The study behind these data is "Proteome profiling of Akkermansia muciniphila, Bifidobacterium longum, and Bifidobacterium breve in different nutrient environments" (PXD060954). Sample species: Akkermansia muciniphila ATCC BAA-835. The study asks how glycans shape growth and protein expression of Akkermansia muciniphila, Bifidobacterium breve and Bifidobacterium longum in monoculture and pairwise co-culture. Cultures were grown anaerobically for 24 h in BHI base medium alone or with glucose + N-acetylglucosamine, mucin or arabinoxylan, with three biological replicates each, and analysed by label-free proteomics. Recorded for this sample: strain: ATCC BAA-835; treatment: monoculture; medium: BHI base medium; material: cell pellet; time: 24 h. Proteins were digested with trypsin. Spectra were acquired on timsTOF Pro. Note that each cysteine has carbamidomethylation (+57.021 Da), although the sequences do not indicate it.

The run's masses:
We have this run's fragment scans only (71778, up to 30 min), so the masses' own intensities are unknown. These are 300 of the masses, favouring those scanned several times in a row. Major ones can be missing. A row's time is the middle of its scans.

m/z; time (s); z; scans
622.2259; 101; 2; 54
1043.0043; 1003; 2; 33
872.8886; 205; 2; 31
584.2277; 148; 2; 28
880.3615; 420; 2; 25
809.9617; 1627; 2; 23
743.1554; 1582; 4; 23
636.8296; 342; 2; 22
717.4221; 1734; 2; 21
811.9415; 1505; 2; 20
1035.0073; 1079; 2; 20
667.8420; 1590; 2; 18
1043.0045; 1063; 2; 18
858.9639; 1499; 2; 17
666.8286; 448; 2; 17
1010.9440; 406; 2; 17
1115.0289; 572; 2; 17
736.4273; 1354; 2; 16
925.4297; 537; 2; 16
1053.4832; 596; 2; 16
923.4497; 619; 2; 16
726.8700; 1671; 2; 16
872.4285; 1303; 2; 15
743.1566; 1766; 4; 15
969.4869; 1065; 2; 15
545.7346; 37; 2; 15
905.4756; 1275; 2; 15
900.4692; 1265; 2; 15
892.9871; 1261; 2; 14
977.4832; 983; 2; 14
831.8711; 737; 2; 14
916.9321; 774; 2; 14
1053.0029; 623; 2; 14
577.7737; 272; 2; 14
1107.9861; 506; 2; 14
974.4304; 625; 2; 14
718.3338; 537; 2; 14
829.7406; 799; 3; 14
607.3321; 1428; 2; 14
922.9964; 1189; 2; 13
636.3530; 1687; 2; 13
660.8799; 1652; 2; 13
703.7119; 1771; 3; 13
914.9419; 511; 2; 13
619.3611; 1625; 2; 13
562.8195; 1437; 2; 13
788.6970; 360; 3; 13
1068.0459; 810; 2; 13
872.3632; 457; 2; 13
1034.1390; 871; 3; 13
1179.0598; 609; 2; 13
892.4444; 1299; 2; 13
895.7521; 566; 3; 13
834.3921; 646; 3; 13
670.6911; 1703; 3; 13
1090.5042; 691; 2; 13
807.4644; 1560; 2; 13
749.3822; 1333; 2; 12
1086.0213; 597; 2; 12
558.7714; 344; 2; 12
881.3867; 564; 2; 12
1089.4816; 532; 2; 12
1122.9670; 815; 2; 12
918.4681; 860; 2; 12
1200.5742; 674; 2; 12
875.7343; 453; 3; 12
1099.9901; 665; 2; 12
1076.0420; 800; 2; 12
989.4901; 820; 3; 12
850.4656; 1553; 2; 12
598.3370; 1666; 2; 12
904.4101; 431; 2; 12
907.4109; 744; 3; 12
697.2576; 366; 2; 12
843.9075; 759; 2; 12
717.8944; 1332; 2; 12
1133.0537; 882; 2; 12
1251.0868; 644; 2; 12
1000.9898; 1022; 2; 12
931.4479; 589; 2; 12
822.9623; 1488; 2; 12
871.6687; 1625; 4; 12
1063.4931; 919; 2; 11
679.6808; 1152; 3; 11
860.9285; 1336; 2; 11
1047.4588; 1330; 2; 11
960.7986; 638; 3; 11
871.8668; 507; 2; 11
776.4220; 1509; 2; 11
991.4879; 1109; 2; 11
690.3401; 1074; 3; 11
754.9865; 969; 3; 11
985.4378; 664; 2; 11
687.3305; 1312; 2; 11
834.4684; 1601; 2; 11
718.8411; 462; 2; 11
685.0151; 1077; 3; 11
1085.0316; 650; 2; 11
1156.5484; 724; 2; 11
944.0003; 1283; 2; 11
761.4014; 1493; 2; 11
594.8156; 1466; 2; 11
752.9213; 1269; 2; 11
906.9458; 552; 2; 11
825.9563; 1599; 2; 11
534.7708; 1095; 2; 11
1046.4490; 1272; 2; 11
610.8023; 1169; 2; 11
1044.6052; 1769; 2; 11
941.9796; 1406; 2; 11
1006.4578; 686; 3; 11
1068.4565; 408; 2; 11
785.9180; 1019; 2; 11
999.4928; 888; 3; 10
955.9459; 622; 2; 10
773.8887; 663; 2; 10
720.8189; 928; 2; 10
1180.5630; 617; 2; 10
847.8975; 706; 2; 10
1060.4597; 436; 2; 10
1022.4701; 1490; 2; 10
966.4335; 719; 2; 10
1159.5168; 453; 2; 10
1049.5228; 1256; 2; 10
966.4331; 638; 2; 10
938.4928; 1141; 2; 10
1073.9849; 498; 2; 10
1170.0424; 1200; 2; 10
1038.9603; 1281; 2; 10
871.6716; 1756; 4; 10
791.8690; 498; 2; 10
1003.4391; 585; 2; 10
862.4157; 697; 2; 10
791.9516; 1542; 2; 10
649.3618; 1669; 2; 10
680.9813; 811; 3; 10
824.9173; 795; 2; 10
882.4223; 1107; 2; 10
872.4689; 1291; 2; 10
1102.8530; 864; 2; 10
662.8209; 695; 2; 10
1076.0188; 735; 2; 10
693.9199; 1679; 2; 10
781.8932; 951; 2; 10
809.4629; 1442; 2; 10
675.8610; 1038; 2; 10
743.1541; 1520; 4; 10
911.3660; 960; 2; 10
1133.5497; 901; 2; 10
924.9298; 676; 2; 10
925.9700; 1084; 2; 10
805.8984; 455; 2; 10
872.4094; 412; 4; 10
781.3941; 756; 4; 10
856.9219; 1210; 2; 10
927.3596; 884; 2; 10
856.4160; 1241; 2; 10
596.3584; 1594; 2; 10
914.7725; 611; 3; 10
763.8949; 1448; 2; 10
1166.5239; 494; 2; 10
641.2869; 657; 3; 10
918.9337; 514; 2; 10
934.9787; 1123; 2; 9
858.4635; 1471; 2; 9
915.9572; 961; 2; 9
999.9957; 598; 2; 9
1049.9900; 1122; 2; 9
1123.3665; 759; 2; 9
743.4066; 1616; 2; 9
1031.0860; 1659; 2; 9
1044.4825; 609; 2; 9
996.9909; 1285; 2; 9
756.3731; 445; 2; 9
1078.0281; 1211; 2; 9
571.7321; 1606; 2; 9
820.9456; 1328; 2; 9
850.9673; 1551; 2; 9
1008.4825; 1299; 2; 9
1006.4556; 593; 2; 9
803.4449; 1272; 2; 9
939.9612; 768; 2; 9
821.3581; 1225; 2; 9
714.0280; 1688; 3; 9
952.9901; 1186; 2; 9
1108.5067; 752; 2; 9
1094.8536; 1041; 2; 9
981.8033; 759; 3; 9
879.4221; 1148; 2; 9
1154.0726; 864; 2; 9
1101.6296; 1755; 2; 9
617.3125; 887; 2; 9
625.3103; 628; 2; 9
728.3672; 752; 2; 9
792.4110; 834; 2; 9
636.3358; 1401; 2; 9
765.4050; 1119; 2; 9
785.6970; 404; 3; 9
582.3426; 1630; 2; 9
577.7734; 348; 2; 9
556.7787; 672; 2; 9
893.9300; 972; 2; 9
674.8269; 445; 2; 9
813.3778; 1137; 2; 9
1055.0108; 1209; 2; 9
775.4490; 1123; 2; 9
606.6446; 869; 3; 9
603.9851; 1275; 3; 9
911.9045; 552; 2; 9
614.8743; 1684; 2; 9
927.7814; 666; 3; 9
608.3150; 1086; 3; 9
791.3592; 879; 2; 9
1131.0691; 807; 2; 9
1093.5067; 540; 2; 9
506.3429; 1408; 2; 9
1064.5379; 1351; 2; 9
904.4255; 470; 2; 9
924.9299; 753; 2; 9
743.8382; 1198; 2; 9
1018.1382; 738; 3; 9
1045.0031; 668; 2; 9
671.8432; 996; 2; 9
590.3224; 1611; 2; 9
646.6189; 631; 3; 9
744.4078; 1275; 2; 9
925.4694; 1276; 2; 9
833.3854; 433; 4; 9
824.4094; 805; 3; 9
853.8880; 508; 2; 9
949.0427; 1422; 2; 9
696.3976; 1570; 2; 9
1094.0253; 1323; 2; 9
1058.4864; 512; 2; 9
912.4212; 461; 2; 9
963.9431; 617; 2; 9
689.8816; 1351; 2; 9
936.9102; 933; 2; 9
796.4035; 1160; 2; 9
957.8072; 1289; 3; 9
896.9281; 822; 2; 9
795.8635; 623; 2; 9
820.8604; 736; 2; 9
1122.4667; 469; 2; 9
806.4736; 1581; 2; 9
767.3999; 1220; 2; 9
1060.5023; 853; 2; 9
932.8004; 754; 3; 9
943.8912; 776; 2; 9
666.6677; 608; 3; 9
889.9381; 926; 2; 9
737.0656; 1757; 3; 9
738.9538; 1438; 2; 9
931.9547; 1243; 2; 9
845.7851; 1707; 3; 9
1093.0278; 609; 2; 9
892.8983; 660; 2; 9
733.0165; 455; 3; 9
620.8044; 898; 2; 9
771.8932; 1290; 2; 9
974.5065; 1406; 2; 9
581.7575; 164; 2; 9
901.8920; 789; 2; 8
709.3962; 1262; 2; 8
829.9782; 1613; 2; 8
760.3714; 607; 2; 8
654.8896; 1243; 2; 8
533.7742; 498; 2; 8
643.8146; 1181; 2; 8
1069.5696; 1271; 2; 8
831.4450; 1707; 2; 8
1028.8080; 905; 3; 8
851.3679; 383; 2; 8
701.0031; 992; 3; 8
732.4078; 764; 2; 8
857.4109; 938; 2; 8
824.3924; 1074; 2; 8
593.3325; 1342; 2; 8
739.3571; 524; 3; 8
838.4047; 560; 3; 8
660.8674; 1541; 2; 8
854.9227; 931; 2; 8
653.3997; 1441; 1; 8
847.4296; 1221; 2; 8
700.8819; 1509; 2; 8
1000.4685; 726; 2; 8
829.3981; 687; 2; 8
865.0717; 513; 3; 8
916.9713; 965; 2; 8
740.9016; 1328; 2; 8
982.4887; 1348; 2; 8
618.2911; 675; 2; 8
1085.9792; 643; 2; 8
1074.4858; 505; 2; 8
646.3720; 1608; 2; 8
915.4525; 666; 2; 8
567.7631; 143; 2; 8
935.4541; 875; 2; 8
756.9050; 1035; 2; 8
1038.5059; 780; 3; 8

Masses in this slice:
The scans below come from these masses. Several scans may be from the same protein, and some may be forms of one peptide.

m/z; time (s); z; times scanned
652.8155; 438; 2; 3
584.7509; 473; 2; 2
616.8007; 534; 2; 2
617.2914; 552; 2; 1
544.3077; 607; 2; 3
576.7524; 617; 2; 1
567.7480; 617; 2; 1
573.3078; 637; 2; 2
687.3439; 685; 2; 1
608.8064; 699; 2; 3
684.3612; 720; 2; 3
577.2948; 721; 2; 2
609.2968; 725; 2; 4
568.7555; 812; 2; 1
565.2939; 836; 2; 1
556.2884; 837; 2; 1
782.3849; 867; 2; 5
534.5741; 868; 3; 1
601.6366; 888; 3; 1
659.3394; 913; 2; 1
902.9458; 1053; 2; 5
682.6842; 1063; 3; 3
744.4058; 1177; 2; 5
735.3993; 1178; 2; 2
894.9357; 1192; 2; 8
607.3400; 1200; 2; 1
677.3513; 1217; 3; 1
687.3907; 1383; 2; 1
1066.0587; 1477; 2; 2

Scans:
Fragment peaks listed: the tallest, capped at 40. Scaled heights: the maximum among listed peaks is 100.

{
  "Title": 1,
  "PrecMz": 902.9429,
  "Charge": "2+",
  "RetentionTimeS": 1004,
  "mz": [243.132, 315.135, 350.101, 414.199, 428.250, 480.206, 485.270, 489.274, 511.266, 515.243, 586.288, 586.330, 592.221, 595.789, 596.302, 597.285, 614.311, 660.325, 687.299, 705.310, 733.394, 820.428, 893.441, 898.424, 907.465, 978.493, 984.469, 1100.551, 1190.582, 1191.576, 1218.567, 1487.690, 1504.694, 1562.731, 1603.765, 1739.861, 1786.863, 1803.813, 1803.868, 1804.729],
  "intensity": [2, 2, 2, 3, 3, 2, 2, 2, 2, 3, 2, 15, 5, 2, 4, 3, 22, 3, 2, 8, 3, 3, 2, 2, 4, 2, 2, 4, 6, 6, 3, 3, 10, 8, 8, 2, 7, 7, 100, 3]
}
Candidates:
1. SLVQGEPDASSFPSGGLR at M+1, probable, 90%
What each peak is: int(VQGE) at 414.199, b4 at 428.250, b5 at 485.270, y5 at 489.274, y6 at 586.330, y12 2+ at 595.789, b6-H2O at 596.302, b6-NH3 at 597.285, b6 at 614.311, y13 2+ at 660.325, y7 at 733.394, y8 at 820.428, parent-H2O 2+ at 893.441, y9 at 907.465, y10 at 978.493, b10 at 984.469, y12 at 1190.582, y12 M+1 at 1191.576, b12 at 1218.567, y15-NH3 at 1487.690, y15 at 1504.694, y16 at 1603.765

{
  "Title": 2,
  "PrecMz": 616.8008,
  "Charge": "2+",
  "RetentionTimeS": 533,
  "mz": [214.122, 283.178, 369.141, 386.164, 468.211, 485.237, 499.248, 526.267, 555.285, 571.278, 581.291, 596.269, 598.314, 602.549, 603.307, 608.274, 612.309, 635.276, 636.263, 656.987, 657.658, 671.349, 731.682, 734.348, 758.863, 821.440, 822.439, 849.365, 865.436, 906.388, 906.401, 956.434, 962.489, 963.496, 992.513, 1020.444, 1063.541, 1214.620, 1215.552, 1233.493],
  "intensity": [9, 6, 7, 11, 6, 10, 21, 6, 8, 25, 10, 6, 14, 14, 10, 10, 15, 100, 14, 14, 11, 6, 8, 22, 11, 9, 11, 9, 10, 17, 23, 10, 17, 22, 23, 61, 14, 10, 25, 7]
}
Candidates:
1. IVNGDVPESM(ox)R, secure, 99%
What each peak is: int(VNGD) at 386.164, b5 at 499.248, y5-CH4SO at 571.278, b6-NH3 at 581.291, b6 at 598.314, parent-NH3 2+ at 608.274, y5 at 635.276, y6 at 734.348, y7 at 849.365, y8 at 906.401, y9-CH4SO at 956.434, y9 at 1020.444

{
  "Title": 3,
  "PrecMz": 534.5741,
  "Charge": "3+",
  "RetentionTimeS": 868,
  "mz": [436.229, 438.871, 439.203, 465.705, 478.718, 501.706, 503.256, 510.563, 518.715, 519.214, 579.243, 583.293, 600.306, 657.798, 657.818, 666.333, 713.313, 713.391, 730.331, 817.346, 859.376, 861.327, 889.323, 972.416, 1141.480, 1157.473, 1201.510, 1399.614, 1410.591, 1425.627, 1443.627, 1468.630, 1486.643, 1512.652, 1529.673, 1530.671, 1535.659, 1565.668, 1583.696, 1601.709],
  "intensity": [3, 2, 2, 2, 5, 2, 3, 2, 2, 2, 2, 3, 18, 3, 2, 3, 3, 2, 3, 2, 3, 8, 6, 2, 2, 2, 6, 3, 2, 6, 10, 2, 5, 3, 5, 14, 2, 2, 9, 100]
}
Candidates:
1. ASEITYGELPEAQR + a calcium ion in place of two protons (+37.947 Da) (site open), probable, 90%
What each peak is: y11 3+ at 438.871, y11 3+ M+1 at 439.203, y4 at 503.256, y5 at 600.306, y11 2+ at 657.798, y12-H2O 2+ at 713.313, y6 at 713.391, a8 at 861.327, b8 at 889.323, y10 at 1201.510, y12-H2O at 1425.627, y12 at 1443.627, y13-H2O at 1512.652, y13 at 1530.671, parent at 1601.709

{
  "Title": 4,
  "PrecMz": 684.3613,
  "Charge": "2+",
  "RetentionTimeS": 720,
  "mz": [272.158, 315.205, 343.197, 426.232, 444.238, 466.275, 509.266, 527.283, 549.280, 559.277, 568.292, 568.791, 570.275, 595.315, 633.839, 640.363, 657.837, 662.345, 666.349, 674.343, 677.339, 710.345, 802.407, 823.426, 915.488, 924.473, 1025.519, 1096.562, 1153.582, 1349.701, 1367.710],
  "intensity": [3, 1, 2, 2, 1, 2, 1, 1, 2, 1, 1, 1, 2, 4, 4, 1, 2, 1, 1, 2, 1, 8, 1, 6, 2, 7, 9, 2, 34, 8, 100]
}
Candidates:
1. TIGATTLDEYRK, secure, 99%
What each peak is: b3 at 272.158, b4 at 343.197, b5-H2O at 426.232, b5 at 444.238, y3 at 466.275, b6-H2O at 527.283, y10-H2O 2+ at 568.292, y10-H2O 2+ M+1 at 568.791, y4 at 595.315, y11 2+ at 633.839, b7-H2O at 640.363, y5 at 710.345, y6 at 823.426, y7 at 924.473, y8 at 1025.519, y9 at 1096.562, y10 at 1153.582, parent at 1367.710

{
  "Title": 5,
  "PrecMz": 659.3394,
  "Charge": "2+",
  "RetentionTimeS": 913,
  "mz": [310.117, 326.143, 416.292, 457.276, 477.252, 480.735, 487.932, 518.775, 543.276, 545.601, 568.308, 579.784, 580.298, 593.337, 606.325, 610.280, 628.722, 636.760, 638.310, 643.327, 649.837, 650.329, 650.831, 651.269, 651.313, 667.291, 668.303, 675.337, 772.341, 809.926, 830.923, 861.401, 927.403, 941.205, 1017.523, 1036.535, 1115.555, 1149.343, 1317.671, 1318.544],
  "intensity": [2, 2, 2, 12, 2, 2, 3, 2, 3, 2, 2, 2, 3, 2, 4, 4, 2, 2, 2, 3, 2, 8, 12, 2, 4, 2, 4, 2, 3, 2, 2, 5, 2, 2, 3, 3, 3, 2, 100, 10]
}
Candidates:
1. NNPVLIGEPGVGK + an aluminium ion in place of three protons (+23.958 Da) (site open), uncertain, 40%
2. another sequence or form, uncertain, 60%
What each peak is: b3 at 326.143, y5 at 457.276, y6 at 610.280, parent-H2O 2+ at 650.329, parent-NH3 2+ at 650.831, y7 at 667.291, b8 at 861.401, parent at 1317.671

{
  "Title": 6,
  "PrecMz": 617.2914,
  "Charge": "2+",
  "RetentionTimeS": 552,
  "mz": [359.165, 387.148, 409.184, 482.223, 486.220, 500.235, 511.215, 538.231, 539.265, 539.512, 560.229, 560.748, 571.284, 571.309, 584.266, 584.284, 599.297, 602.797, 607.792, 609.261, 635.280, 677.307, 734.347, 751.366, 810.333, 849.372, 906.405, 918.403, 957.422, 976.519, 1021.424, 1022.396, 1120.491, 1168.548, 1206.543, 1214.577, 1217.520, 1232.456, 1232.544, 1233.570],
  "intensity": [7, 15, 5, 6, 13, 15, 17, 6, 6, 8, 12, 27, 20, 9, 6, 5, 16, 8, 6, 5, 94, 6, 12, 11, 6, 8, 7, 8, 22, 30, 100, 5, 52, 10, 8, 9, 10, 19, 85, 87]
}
Against scan 2, the neutral mass is about 0.98 Da heavier. The peaks in common include scan 2's y5, y6, y7 and y8. Moved by the same mass: that scan's b5 to 500.235, b6 to 599.297, y9 to 1021.424.
Candidates:
1. IVN(deam)GDVPESM(ox)R, secure, 99%
What each peak is: y6-NH3 2+ at 359.165, int(VN(deam)GD) at 387.148, y3 at 409.184, b5-H2O at 482.223, b5 at 500.235, y9 2+ at 511.215, y4 at 538.231, y10 2+ at 560.748, y5-CH4SO at 571.284, a6 at 571.309, b6 at 599.297, y5 at 635.280, y6 at 734.347, y7 at 849.372, y8 at 906.405, y9-CH4SO at 957.422, y9 at 1021.424, y10 at 1120.491, parent at 1233.570

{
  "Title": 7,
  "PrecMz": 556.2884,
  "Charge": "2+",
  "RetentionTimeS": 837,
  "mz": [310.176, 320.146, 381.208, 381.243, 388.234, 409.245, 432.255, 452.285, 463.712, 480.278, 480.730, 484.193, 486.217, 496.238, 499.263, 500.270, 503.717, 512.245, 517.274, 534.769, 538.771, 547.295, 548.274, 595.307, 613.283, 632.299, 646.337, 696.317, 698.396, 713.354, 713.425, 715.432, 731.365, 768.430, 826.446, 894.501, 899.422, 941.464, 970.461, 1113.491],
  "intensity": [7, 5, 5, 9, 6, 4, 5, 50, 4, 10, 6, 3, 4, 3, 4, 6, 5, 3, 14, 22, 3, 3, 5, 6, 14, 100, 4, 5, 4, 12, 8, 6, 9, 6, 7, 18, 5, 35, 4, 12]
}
Candidates:
1. AVD(-h2o)LVDEAAAR, favoured, 65%
2. another sequence or form, outside chance, 35%
What each peak is: int(VD(-h2o)L) at 310.176, b4 at 381.208, y4 at 388.234, int(VD(-h2o)LV) at 409.245, a5 at 452.285, b5 at 480.278, y5-H2O at 499.263, y5 at 517.274, parent-H2O 2+ at 547.295, b6 at 595.307, y6 at 632.299, y7-H2O at 713.354, y7 at 731.365, y8-H2O at 826.446, y9 at 941.464

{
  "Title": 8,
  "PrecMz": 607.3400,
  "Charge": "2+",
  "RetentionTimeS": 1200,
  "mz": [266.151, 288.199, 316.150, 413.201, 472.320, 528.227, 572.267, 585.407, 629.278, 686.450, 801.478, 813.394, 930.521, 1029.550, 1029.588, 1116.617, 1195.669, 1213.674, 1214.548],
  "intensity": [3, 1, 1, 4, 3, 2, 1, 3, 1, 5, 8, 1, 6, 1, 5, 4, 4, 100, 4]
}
Candidates:
1. PSVEDTIAILR, secure, 99%
What each peak is: b3-H2O at 266.151, y2 at 288.199, int(SVE) at 316.150, b4 at 413.201, y4 at 472.320, b5 at 528.227, y5 at 585.407, b6 at 629.278, y6 at 686.450, y7 at 801.478, b8 at 813.394, y8 at 930.521, y9 at 1029.588, y10 at 1116.617, parent at 1213.674

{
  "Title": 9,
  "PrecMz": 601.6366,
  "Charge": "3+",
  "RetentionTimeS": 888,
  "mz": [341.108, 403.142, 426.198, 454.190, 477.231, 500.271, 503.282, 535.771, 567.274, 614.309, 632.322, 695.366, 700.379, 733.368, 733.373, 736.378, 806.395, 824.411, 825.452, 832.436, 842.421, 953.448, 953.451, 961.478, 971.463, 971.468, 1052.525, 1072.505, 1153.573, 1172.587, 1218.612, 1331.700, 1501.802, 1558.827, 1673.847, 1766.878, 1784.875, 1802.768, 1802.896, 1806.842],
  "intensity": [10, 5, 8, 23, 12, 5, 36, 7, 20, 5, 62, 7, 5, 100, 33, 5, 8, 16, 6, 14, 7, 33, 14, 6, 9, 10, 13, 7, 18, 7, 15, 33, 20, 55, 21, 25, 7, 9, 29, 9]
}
Candidates:
1. EDGGLLKEEVTEGDIAK, secure, 99%
What each peak is: b4-H2O at 341.108, int(TEGD) at 403.142, b5-H2O at 454.190, b9-H2O 2+ at 477.231, int(LKEE) at 500.271, y5 at 503.282, b10 2+ at 535.771, b6-H2O at 567.274, y6-H2O at 614.309, y6 at 632.322, b7-H2O at 695.366, y7 at 733.373, b8-H2O at 824.411, y8 at 832.436, b8 at 842.421, b9-H2O at 953.451, y9 at 961.478, b9 at 971.468, b10-H2O at 1052.525, y10-H2O at 1072.505, b11-H2O at 1153.573, y11 at 1218.612, y12 at 1331.700, y14 at 1501.802, y15 at 1558.827, y16 at 1673.847, parent at 1802.896

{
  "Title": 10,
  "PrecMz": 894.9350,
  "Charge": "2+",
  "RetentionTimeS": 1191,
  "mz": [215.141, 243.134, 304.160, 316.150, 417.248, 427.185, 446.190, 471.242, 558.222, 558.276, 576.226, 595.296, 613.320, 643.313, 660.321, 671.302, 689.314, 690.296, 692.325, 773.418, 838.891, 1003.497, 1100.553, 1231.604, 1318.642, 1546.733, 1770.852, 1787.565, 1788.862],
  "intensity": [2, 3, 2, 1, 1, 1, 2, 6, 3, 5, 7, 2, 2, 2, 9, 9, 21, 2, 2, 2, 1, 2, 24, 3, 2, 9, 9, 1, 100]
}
Candidates:
1. IELDSMPTEIDQIER, secure, 99%
What each peak is: a2 at 215.141, b2 at 243.134, y2 at 304.160, int(LDS) at 316.150, y3 at 417.248, b4 at 471.242, b5 at 558.276, y5-NH3 at 643.313, y5 at 660.321, b6-H2O at 671.302, b6 at 689.314, y6 at 773.418, y8 at 1003.497, y9 at 1100.553, y10 at 1231.604, y11 at 1318.642, y13 at 1546.733, parent at 1788.862

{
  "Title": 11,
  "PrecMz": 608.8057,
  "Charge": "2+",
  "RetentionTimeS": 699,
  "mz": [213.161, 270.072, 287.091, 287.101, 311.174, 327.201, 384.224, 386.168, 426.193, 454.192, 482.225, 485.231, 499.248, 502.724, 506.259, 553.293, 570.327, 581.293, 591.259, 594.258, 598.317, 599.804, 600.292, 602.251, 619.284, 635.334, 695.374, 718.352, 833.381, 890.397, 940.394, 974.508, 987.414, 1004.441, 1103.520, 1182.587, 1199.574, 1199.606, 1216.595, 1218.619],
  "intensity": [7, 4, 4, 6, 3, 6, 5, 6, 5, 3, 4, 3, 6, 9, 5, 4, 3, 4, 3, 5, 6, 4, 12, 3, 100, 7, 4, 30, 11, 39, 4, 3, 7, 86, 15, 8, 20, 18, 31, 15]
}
Compared with scan 2, this peptide measures about 15.99 Da lighter. The peaks in common include scan 2's b5 and b6. Shifted by that mass: scan 2's y5 to 619.284, y6 to 718.352, y7 to 833.381, y8 to 890.397, y9 to 1004.441.
Candidates:
1. IVNGDVPESMR, probable, 90%
What each peak is: b2 at 213.161, b3 at 327.201, b4 at 384.224, int(VNGD) at 386.168, b5-NH3 at 482.225, b5 at 499.248, y9 2+ at 502.724, b6-NH3 at 581.293, b6 at 598.317, parent-NH3 2+ at 600.292, y5-NH3 at 602.251, y5 at 619.284, b7 at 695.374, y6 at 718.352, y7 at 833.381, y8 at 890.397, y9-NH3 at 987.414, y9 at 1004.441, y10 at 1103.520, parent at 1216.595

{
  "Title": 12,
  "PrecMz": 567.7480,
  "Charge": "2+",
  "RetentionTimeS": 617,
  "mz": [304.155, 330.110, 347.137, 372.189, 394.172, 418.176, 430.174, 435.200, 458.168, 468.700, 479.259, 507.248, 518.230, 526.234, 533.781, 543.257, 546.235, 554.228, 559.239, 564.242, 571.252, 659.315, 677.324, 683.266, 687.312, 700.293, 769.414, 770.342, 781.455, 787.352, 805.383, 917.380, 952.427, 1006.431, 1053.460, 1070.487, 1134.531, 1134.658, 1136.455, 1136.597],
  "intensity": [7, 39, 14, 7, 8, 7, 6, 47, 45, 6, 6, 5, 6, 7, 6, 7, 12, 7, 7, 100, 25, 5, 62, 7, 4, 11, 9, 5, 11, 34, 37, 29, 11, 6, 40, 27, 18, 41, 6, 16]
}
Candidates:
1. E(-h2o)AM(ox)QLEMER, probable, 90%
What each peak is: b3 at 330.110, int(AM(ox)Q) at 347.137, b4-CH4SO at 394.172, y3-NH3 at 418.176, a4 at 430.174, y3 at 435.200, b4 at 458.168, a5 at 543.257, y4-H2O at 546.235, b5-NH3 at 554.228, parent-NH3 2+ at 559.239, y4 at 564.242, b5 at 571.252, y5-H2O at 659.315, y5 at 677.324, b6-NH3 at 683.266, b6 at 700.293, y6 at 805.383, y7 at 952.427, y8-NH3 at 1006.431

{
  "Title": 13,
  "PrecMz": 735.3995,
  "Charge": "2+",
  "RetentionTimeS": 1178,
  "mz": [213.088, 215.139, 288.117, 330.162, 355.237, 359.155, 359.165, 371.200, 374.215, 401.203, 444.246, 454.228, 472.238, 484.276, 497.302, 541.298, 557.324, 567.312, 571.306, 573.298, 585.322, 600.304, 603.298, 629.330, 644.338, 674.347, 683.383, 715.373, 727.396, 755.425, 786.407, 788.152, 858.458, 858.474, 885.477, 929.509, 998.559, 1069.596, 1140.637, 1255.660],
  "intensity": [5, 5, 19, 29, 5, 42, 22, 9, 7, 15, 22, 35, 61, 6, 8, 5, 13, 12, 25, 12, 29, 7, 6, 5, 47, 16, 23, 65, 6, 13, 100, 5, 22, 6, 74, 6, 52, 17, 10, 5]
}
Candidates:
1. ITDAAIVAAATLS(-h2o)DR, uncertain, 50%
2. ITDAAIVAAATLSD(-h2o)R, outside chance, 35%
3. another sequence or form, outside chance, 15%
Positional isomers that this scan does not fully resolve.
What each peak is (best match): b2 at 215.139, int(TDA) at 288.117, b3 at 330.162, int(TDAA) at 359.155, y3 at 359.165, b4 at 401.203, a5 at 444.246, b5-H2O at 454.228, b5 at 472.238, a6 at 557.324, b6-H2O at 567.312, y5 at 573.298, b6 at 585.322, y6 at 644.338, y7 at 715.373, b8 at 755.425, y8 at 786.407, y9 at 885.477, b11 at 998.559, y11 at 1069.596, y12 at 1140.637, y13 at 1255.660

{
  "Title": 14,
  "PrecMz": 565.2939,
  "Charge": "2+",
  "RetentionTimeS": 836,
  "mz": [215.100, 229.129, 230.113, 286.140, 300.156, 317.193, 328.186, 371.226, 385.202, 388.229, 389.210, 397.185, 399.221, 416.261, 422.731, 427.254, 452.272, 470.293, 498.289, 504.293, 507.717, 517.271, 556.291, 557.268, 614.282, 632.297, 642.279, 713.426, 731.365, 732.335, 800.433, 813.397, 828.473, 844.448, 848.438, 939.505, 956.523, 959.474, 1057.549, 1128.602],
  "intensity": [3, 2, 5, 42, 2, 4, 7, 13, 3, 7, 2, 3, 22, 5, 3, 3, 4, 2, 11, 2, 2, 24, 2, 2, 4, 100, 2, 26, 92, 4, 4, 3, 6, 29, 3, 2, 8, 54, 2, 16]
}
Candidates:
1. AVDLVDEAAAR, secure, 99%
What each peak is: int(VD) at 215.100, y2-NH3 at 229.129, b3 at 286.140, y3 at 317.193, int(VDL) at 328.186, a4 at 371.226, y4 at 388.229, b4 at 399.221, y8 2+ at 422.731, int(VDLV) at 427.254, a5 at 470.293, b5 at 498.289, y5 at 517.271, parent-H2O 2+ at 556.291, y6-H2O at 614.282, y6 at 632.297, y7 at 731.365, b8 at 813.397, y8 at 844.448, y9 at 959.474

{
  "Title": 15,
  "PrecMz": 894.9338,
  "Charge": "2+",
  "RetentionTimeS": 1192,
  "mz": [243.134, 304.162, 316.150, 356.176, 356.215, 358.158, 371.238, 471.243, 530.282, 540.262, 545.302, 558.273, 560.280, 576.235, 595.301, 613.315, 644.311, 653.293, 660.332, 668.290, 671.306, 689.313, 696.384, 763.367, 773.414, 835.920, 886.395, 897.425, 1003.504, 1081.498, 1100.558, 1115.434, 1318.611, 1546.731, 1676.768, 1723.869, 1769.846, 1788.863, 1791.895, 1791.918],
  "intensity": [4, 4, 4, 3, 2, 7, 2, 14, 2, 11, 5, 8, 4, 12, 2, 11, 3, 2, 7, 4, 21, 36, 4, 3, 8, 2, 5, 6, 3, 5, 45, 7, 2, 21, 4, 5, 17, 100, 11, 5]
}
The same precursor as scan 10 and at about the same time. The peaks in common include that scan's b5, b6, y2, y5, y6, y8, y9 and y13.
Candidates:
1. IELDSMPTEIDQIER, secure, 99%
What each peak is: b2 at 243.134, y2 at 304.162, int(LDS) at 316.150, b3 at 356.215, int(ELD) at 358.158, b4 at 471.243, a5 at 530.282, b5-H2O at 540.262, y4 at 545.302, b5 at 558.273, y5 at 660.332, b6-H2O at 671.306, b6 at 689.313, y6 at 773.414, y8 at 1003.504, y9 at 1100.558, y11 at 1318.611, y13 at 1546.731, parent at 1788.863

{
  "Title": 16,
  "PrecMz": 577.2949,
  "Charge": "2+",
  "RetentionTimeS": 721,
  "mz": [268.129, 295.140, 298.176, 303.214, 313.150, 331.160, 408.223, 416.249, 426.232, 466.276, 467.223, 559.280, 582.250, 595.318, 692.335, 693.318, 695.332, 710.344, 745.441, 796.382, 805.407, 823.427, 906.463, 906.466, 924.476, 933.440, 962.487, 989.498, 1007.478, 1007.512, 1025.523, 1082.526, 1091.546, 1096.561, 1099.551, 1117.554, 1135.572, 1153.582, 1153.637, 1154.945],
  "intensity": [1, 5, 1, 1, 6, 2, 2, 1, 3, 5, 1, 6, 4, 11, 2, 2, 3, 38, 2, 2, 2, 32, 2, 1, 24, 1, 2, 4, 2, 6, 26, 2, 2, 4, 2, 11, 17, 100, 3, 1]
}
Compared with scan 4, the neutral mass is about 214.13 Da lighter. The peaks in common include scan 4's y3, y4, y5, y6, y7, y8 and y9.
Candidates:
1. GATTLDEYRK, secure, 99%
What each peak is: y2 at 303.214, b4-H2O at 313.150, b4 at 331.160, b5-H2O at 426.232, y3 at 466.276, y4 at 595.318, y5-H2O at 692.335, y5-NH3 at 693.318, y5 at 710.344, y6 at 823.427, y7-H2O at 906.466, y7 at 924.476, b9 at 1007.478, y8-H2O at 1007.512, y8 at 1025.523, y9 at 1096.561, parent at 1153.582

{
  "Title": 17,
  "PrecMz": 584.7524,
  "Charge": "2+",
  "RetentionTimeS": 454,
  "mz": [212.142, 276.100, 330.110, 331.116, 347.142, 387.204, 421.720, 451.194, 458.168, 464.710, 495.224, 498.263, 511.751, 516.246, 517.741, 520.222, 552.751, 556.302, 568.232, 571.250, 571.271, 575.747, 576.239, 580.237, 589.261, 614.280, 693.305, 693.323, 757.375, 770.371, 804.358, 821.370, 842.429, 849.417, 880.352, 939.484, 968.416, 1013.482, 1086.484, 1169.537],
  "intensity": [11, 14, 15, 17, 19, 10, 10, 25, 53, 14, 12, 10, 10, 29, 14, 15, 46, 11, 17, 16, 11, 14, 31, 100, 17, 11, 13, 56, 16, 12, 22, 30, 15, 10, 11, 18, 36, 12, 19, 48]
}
Candidates:
1. EAM(ox)QLEM(ox)ER, secure, 99%
What each peak is: int(M(ox)Q) at 276.100, b3-H2O at 330.110, y3 at 451.194, b4-H2O at 458.168, y8 2+ at 520.222, parent-CH4SO 2+ at 552.751, b5-H2O at 571.250, parent-H2O 2+ at 575.747, parent-NH3 2+ at 576.239, y4 at 580.237, b5 at 589.261, y5 at 693.323, y6-CH4SO at 757.375, y6-NH3 at 804.358, y6 at 821.370, y7 at 968.416

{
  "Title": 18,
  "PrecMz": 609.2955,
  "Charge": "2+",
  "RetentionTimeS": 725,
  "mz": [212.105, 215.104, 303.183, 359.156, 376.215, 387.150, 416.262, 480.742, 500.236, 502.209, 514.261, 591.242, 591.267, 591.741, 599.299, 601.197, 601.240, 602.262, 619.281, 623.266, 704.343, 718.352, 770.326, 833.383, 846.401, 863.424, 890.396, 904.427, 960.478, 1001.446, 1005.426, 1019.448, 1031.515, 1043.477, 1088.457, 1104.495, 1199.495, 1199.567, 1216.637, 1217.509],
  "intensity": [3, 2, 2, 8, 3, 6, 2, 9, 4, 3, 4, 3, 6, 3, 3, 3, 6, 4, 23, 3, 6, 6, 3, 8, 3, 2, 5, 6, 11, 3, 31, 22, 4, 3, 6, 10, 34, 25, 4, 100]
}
Against scan 11, this peptide measures about 0.98 Da heavier. The peaks in common include that scan's y5, y6, y7 and y8. Moved by the same mass: scan 11's b5 to 500.236, b6 to 599.299, y9 to 1005.426, y10 to 1104.495.
Candidates:
1. IVN(deam)GDVPESMR, secure, 99%
What each peak is: int(VN(deam)GD) at 387.150, b5 at 500.236, b6 at 599.299, y5-NH3 at 602.262, y5 at 619.281, y6 at 718.352, y7 at 833.383, y8 at 890.396, y9 at 1005.426, b10 at 1043.477, y10 at 1104.495

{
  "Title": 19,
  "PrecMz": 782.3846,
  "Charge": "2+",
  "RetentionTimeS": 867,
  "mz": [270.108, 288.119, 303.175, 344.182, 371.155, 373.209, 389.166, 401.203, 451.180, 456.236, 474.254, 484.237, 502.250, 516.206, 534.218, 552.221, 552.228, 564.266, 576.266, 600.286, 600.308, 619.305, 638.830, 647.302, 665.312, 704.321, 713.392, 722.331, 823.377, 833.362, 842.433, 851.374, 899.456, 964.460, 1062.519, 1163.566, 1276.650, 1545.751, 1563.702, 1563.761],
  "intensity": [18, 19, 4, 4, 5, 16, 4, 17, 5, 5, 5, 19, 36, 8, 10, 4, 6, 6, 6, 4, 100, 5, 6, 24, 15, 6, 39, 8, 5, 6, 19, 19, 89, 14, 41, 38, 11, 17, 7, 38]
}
Against scan 3, this peptide measures about 37.95 Da lighter. Recurring here: scan 3's y5 and y6. Shifted by that mass, divided by the ion's charge: that scan's b8 to 851.374, y10 to 1163.566, y11 2+ to 638.830.
Candidates:
1. ASEITYGELPEAQR, secure, 99%
What each peak is: b3-H2O at 270.108, b3 at 288.119, y2 at 303.175, int(EIT) at 344.182, a4 at 373.209, b4 at 401.203, int(TYGE) at 451.180, a5 at 474.254, b5-H2O at 484.237, b5 at 502.250, y5 at 600.308, y11 2+ at 638.830, b6-H2O at 647.302, b6 at 665.312, b7-H2O at 704.321, y6 at 713.392, b7 at 722.331, a8 at 823.377, b8-H2O at 833.362, y7 at 842.433, b8 at 851.374, y8 at 899.456, b9 at 964.460, y9 at 1062.519, y10 at 1163.566, y11 at 1276.650, parent at 1563.761

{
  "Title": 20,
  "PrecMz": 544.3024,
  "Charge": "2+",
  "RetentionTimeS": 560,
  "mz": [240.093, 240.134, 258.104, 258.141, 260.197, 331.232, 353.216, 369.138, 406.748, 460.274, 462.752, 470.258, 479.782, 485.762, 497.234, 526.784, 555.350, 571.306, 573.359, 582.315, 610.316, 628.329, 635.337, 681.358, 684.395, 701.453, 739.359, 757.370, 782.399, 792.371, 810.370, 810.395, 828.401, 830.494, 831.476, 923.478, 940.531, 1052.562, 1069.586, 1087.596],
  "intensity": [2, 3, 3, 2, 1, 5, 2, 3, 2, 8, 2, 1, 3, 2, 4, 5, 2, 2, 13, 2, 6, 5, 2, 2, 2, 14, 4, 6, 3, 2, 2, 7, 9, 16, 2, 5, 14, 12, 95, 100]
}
Candidates:
1. EQEKIEALK, secure, 99%
What each peak is: b2 at 258.104, y2 at 260.197, y3 at 331.232, b3-H2O at 369.138, y7-H2O 2+ at 406.748, y4 at 460.274, y8 2+ at 479.782, b4-H2O at 497.234, y5-H2O at 555.350, y5 at 573.359, b5-H2O at 610.316, b5 at 628.329, y6 at 701.453, b6-H2O at 739.359, b6 at 757.370, b7-H2O at 810.395, b7 at 828.401, y7 at 830.494, b8-H2O at 923.478, parent at 1087.596

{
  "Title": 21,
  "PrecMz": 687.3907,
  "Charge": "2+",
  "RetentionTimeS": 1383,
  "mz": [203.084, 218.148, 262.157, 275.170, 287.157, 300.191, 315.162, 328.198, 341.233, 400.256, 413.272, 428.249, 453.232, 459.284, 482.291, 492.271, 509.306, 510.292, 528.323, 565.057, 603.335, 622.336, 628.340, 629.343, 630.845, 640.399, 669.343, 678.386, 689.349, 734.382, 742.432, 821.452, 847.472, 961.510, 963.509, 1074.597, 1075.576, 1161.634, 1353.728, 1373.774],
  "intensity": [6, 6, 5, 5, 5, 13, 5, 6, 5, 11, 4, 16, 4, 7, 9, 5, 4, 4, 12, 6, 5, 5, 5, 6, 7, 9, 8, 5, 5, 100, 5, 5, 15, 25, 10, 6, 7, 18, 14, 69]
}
Candidates:
1. IVSLNIGSMLAGAK, secure, 99%
What each peak is: y2 at 218.148, y3 at 275.170, b3 at 300.191, y4-H2O at 328.198, b4 at 413.272, int(SLNI) at 428.249, y5 at 459.284, b5-H2O at 509.306, b5-NH3 at 510.292, y13-NH3 2+ at 622.336, y13 2+ at 630.845, b6 at 640.399, parent-H2O 2+ at 678.386, y8 at 734.382, y9 at 847.472, y10 at 961.510, y11 at 1074.597, y12 at 1161.634, parent at 1373.774

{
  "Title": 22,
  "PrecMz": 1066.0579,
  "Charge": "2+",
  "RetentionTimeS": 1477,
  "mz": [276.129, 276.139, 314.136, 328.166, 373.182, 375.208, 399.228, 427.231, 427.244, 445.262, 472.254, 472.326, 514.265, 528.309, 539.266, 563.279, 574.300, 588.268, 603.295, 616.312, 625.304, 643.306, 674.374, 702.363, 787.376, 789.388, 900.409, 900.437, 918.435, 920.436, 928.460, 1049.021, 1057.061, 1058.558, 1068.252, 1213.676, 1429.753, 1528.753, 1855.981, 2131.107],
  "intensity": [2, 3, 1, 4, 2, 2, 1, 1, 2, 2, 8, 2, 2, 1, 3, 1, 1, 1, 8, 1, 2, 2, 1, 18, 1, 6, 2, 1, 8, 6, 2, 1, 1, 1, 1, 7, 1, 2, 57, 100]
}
Candidates:
1. FQPVMVSEPSVEDTIAILR, probable, 90%
What each peak is: int(SEP) at 314.136, int(PVM) at 328.166, b3 at 373.182, b4 at 472.254, y4 at 472.326, int(PVMVS) at 514.265, b5 at 603.295, int(PVMVSE) at 643.306, b6 at 702.363, b7 at 789.388, b8-H2O at 900.437, b8 at 918.435, parent-H2O 2+ at 1057.061, y11 at 1213.676, y13 at 1429.753, y17 at 1855.981, parent at 2131.107

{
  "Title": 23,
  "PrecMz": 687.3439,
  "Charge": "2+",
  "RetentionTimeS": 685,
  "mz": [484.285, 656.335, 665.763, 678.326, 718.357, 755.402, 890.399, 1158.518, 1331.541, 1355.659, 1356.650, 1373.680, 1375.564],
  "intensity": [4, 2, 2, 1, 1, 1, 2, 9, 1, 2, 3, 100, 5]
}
Relative to scan 18, this peptide measures about 156.10 Da heavier. The peaks in common include that scan's y6 and y8. Shifted by that mass: scan 18's b5 to 656.335 (b6 here), b6 to 755.402 (b7 here).
Candidates:
1. RIVN(deam)GDVPESMR, probable, 85%
2. another sequence or form, outside chance, 15%
What each peak is: b4 at 484.285, b6 at 656.335, y6 at 718.357, b7 at 755.402, y8 at 890.399, parent at 1373.680

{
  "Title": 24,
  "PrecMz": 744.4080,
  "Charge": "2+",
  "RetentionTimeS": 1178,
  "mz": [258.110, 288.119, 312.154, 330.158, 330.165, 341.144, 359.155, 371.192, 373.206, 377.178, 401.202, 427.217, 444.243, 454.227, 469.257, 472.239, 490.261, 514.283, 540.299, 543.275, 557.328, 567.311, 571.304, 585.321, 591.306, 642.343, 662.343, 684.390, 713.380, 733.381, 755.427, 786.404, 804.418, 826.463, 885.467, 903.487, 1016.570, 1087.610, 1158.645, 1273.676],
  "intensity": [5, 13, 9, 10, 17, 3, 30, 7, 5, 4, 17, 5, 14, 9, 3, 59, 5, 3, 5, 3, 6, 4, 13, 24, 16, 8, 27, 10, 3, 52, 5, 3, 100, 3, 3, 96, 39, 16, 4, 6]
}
Candidates:
1. ITDAAIVAAATLSDR, secure, 99%
What each peak is: int(DAA) at 258.110, int(TDA) at 288.119, b3-H2O at 312.154, b3 at 330.165, int(TDAA) at 359.155, int(DAAI) at 371.192, a4 at 373.206, y3 at 377.178, b4 at 401.202, a5 at 444.243, b5-H2O at 454.227, b5 at 472.239, y4 at 490.261, a6 at 557.328, b6-H2O at 567.311, b6 at 585.321, y5 at 591.306, y6 at 662.343, b7 at 684.390, y7 at 733.381, b8 at 755.427, y8-H2O at 786.404, y8 at 804.418, b9 at 826.463, y9 at 903.487, y10 at 1016.570, y11 at 1087.610, y12 at 1158.645, y13 at 1273.676

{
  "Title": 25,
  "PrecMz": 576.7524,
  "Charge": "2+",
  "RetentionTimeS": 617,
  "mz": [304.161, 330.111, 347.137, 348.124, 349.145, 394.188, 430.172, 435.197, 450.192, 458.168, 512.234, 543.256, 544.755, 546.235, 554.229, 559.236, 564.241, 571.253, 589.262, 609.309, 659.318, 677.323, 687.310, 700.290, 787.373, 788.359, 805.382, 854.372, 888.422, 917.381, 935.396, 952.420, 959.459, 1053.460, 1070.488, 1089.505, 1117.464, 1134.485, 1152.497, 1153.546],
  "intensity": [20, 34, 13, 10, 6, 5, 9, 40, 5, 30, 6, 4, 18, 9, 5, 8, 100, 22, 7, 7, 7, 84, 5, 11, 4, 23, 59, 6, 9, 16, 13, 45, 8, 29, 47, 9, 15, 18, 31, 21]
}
Relative to scan 17, the neutral mass is about 16.00 Da lighter. The peaks in common include that scan's b5. Moved by the same mass: scan 17's y3 to 435.197, y4 to 564.241, y5 to 677.323, y6 to 805.382, y7 to 952.420.
Candidates:
1. EAM(ox)QLEMER, secure, 99%
What each peak is: y2 at 304.161, b3-H2O at 330.111, int(AM(ox)Q) at 347.137, b3 at 348.124, y6-H2O 2+ at 394.188, y3 at 435.197, b4-H2O at 458.168, y8 2+ at 512.234, parent-CH4SO 2+ at 544.755, y4-H2O at 546.235, y4 at 564.241, b5-H2O at 571.253, b5 at 589.262, y5-H2O at 659.318, y5 at 677.323, b6-H2O at 700.290, y6-H2O at 787.373, y6-NH3 at 788.359, y6 at 805.382, y7-CH4SO at 888.422, y7-NH3 at 935.396, y7 at 952.420, y8-CH4SO at 959.459, parent at 1152.497

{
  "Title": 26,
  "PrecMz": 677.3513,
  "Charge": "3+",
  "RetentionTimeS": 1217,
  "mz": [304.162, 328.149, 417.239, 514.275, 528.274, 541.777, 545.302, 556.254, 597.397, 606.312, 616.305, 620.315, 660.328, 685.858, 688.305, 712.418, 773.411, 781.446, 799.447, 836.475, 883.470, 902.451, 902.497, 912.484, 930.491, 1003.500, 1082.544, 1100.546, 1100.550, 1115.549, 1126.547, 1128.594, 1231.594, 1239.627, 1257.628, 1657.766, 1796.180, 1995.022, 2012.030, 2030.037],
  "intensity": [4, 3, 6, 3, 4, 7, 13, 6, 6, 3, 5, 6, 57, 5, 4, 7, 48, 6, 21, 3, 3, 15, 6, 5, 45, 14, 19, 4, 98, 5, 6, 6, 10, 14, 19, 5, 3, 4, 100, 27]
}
Against scan 10, the neutral mass is about 241.18 Da heavier. Shared peaks include scan 10's y2, y3, y5, y6, y8, y9 and y10. Shifted by that mass: scan 10's b4 to 712.418 (b6 here), b5 to 799.447 (b7 here), b6 to 930.491 (b8 here).
Candidates:
1. LKIELDSMPTEIDQIER, secure, 99%
What each peak is: y2 at 304.162, int(PTE) at 328.149, y3 at 417.239, b9 2+ at 514.275, y4-NH3 at 528.274, y9-H2O 2+ at 541.777, y4 at 545.302, b5 at 597.397, y10 2+ at 616.305, b11-H2O 2+ at 620.315, y5 at 660.328, b12 2+ at 685.858, b6 at 712.418, y6 at 773.411, b7-H2O at 781.446, b7 at 799.447, y7 at 902.451, a8 at 902.497, b8-H2O at 912.484, b8 at 930.491, y8 at 1003.500, y9-H2O at 1082.544, y9 at 1100.550, b10 at 1128.594, y10 at 1231.594, b11-H2O at 1239.627, b11 at 1257.628, y14-H2O at 1657.766, parent at 2030.037

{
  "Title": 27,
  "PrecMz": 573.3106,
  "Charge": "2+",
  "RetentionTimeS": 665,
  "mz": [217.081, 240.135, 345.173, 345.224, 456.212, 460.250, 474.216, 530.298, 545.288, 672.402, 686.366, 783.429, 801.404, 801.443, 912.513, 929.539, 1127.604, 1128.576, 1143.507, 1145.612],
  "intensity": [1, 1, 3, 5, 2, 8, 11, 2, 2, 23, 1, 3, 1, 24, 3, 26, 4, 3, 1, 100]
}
Candidates:
1. SEKEVLDAVR, secure, 99%
What each peak is: b2 at 217.081, b3 at 345.173, y3 at 345.224, b4-H2O at 456.212, y4 at 460.250, b4 at 474.216, y6 at 672.402, b6 at 686.366, y7-H2O at 783.429, b7 at 801.404, y7 at 801.443, y8-NH3 at 912.513, y8 at 929.539, parent at 1145.612

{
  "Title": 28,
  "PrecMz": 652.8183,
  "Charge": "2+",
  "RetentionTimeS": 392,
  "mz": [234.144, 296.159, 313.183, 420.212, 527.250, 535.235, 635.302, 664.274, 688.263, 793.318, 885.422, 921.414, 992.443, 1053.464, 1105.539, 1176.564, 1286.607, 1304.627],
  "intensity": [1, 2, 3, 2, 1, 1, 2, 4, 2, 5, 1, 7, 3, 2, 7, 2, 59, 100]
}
Candidates:
1. QALAKEEDADSK, secure, 99%
What each peak is: y2 at 234.144, b3-NH3 at 296.159, b3 at 313.183, y4 at 420.212, b10-H2O 2+ at 527.250, y5 at 535.235, y6 at 664.274, y7 at 793.318, b8 at 885.422, y8 at 921.414, y9 at 992.443, b10-H2O at 1053.464, y10 at 1105.539, y11 at 1176.564, parent at 1304.627

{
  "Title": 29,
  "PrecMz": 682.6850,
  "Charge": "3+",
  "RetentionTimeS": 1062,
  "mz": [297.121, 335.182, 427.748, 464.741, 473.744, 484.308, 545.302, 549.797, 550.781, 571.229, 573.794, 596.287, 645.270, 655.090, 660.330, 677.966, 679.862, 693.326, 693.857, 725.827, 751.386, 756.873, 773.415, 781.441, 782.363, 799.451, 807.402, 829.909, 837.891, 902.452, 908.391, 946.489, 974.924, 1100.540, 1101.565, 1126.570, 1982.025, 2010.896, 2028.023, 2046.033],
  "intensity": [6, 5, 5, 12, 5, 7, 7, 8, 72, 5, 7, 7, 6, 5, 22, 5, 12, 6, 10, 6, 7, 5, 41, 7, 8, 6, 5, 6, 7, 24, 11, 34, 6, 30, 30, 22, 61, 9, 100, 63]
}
Compared with scan 26, this peptide measures about 16.00 Da heavier. Shared peaks include that scan's b7, y4, y5, y6, y7 and y9. Shifted by that mass, divided by the ion's charge: scan 26's b8 to 946.489, b12 2+ to 693.857.
Candidates:
1. LKIELDSM(ox)PTEIDQIER, probable, 90%
What each peak is: b8-H2O 2+ at 464.741, b8 2+ at 473.744, b4 at 484.308, y4 at 545.302, y9 2+ at 550.781, y5 at 660.330, b12 2+ at 693.857, b13 2+ at 751.386, y6 at 773.415, b7-H2O at 781.441, b7 at 799.451, y14-NH3 2+ at 837.891, y7 at 902.452, b8 at 946.489, y9 at 1100.540, b10-H2O at 1126.570, parent at 2046.033

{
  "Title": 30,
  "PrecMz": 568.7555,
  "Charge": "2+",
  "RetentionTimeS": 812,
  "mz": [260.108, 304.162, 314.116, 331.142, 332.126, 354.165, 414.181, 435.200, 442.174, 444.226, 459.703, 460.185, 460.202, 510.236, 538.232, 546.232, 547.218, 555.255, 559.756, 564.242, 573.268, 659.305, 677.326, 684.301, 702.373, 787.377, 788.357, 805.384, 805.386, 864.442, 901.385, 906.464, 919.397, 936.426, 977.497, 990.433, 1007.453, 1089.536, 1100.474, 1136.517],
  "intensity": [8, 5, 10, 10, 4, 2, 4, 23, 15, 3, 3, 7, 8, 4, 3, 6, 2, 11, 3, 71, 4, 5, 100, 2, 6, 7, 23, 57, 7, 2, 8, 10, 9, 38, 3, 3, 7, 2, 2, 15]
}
Relative to scan 25, the neutral mass is about 15.99 Da lighter. The peaks in common include scan 25's y2, y3, y4, y5 and y6. Shifted by that mass: that scan's b3 to 332.126, b5 to 573.268, y7 to 936.426.
Candidates:
1. EAMQLEMER, secure, 99%
What each peak is: int(MQ) at 260.108, y2 at 304.162, b3-H2O at 314.116, int(AMQ) at 331.142, b3 at 332.126, y3 at 435.200, b4-H2O at 442.174, int(AMQL) at 444.226, b4 at 460.185, y7-NH3 2+ at 460.202, y4-H2O at 546.232, y4-NH3 at 547.218, b5-H2O at 555.255, parent-H2O 2+ at 559.756, y4 at 564.242, b5 at 573.268, y5 at 677.326, b6-H2O at 684.301, y6-H2O at 787.377, y6-NH3 at 788.357, y6 at 805.386, y7-NH3 at 919.397, y7 at 936.426, y8-NH3 at 990.433, y8 at 1007.453

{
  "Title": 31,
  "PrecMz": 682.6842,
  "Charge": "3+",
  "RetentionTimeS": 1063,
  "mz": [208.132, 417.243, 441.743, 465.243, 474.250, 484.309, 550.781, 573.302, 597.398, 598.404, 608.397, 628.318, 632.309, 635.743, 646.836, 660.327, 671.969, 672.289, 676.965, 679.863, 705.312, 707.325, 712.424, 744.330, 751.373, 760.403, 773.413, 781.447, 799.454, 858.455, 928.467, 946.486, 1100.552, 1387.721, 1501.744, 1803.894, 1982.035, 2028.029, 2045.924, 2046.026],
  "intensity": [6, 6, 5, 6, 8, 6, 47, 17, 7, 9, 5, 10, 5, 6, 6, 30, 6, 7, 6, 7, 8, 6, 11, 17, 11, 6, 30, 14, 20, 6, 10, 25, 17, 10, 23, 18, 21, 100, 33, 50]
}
Same precursor as scan 29 and at about the same time. Recurring here: scan 29's b4, b7, b8, b13 2+, y5, y6, y9 and y9 2+.
Candidates:
1. LKIELDSM(ox)PTEIDQIER, secure, 99%
What each peak is: y3 at 417.243, b4 at 484.309, y9 2+ at 550.781, b5 at 597.398, b11-H2O 2+ at 628.318, y5 at 660.327, b6 at 712.424, b13 2+ at 751.373, y6 at 773.413, b7-H2O at 781.447, b7 at 799.454, b8-H2O at 928.467, b8 at 946.486, y9 at 1100.552, b13 at 1501.744, parent at 2046.026

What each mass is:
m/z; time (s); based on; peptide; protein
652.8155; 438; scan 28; QALAKEEDADSK; clpB
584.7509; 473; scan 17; EAM(ox)QLEM(ox)ER; clpB
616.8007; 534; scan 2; IVNGDVPESM(ox)R; clpB
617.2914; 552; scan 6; IVN(deam)GDVPESM(ox)R; clpB
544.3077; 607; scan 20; EQEKIEALK; clpB
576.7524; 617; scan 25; EAM(ox)QLEMER; clpB
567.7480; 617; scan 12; E(-h2o)AM(ox)QLEMER; clpB
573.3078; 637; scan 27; SEKEVLDAVR; clpB
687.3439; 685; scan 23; RIVN(deam)GDVPESMR; clpB
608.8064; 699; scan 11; IVNGDVPESMR; clpB
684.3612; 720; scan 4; TIGATTLDEYRK; clpB
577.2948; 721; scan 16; GATTLDEYRK; clpB
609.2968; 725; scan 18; IVN(deam)GDVPESMR; clpB
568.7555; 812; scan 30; EAMQLEMER; clpB
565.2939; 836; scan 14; AVDLVDEAAAR; clpB
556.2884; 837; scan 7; AVD(-h2o)LVDEAAAR (uncertain); clpB, if the peptide is right
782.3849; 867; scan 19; ASEITYGELPEAQR; clpB
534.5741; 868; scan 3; ASEITYGELPEAQR with a calcium ion in place of two protons (+37.947 Da) (unlocalised); clpB
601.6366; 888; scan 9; EDGGLLKEEVTEGDIAK; clpB
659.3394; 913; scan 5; NNPVLIGEPGVGK + an aluminium ion in place of three protons (+23.958 Da) (site open) (only a guess); clpB, if the peptide is right
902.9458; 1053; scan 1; SLVQGEPDASSFPSGGLR at M+1; Glutamine synthetase catalytic region (B2URJ8)
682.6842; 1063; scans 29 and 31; LKIELDSM(ox)PTEIDQIER; clpB
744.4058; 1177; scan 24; ITDAAIVAAATLSDR; clpB
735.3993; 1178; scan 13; ITDAAIVAAATLS(-h2o)DR (site uncertain); clpB
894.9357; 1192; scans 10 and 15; IELDSMPTEIDQIER; clpB
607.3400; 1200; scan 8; PSVEDTIAILR; clpB
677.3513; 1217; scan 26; LKIELDSMPTEIDQIER; clpB
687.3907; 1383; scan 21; IVSLNIGSMLAGAK; clpB
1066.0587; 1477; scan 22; FQPVMVSEPSVEDTIAILR; clpB

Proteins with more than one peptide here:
- Scans 2, 3, 4, 6, 8, 9, 10, 11, 12, 13, 14, 15, 16, 17, 18, 19, 20, 21, 22, 23, 24, 25, 26, 27, 28, 29, 30 and 31: 17 peptides of Chaperone protein ClpB (clpB, B2UQD4). These scans cover residues 221-232, 236-249, 309-320, 332-350, 364-378, 389-437, 463-472, 474-482, 497-510 and 525-541 of its 860 residues. Scans 5 and 7 may belong here too.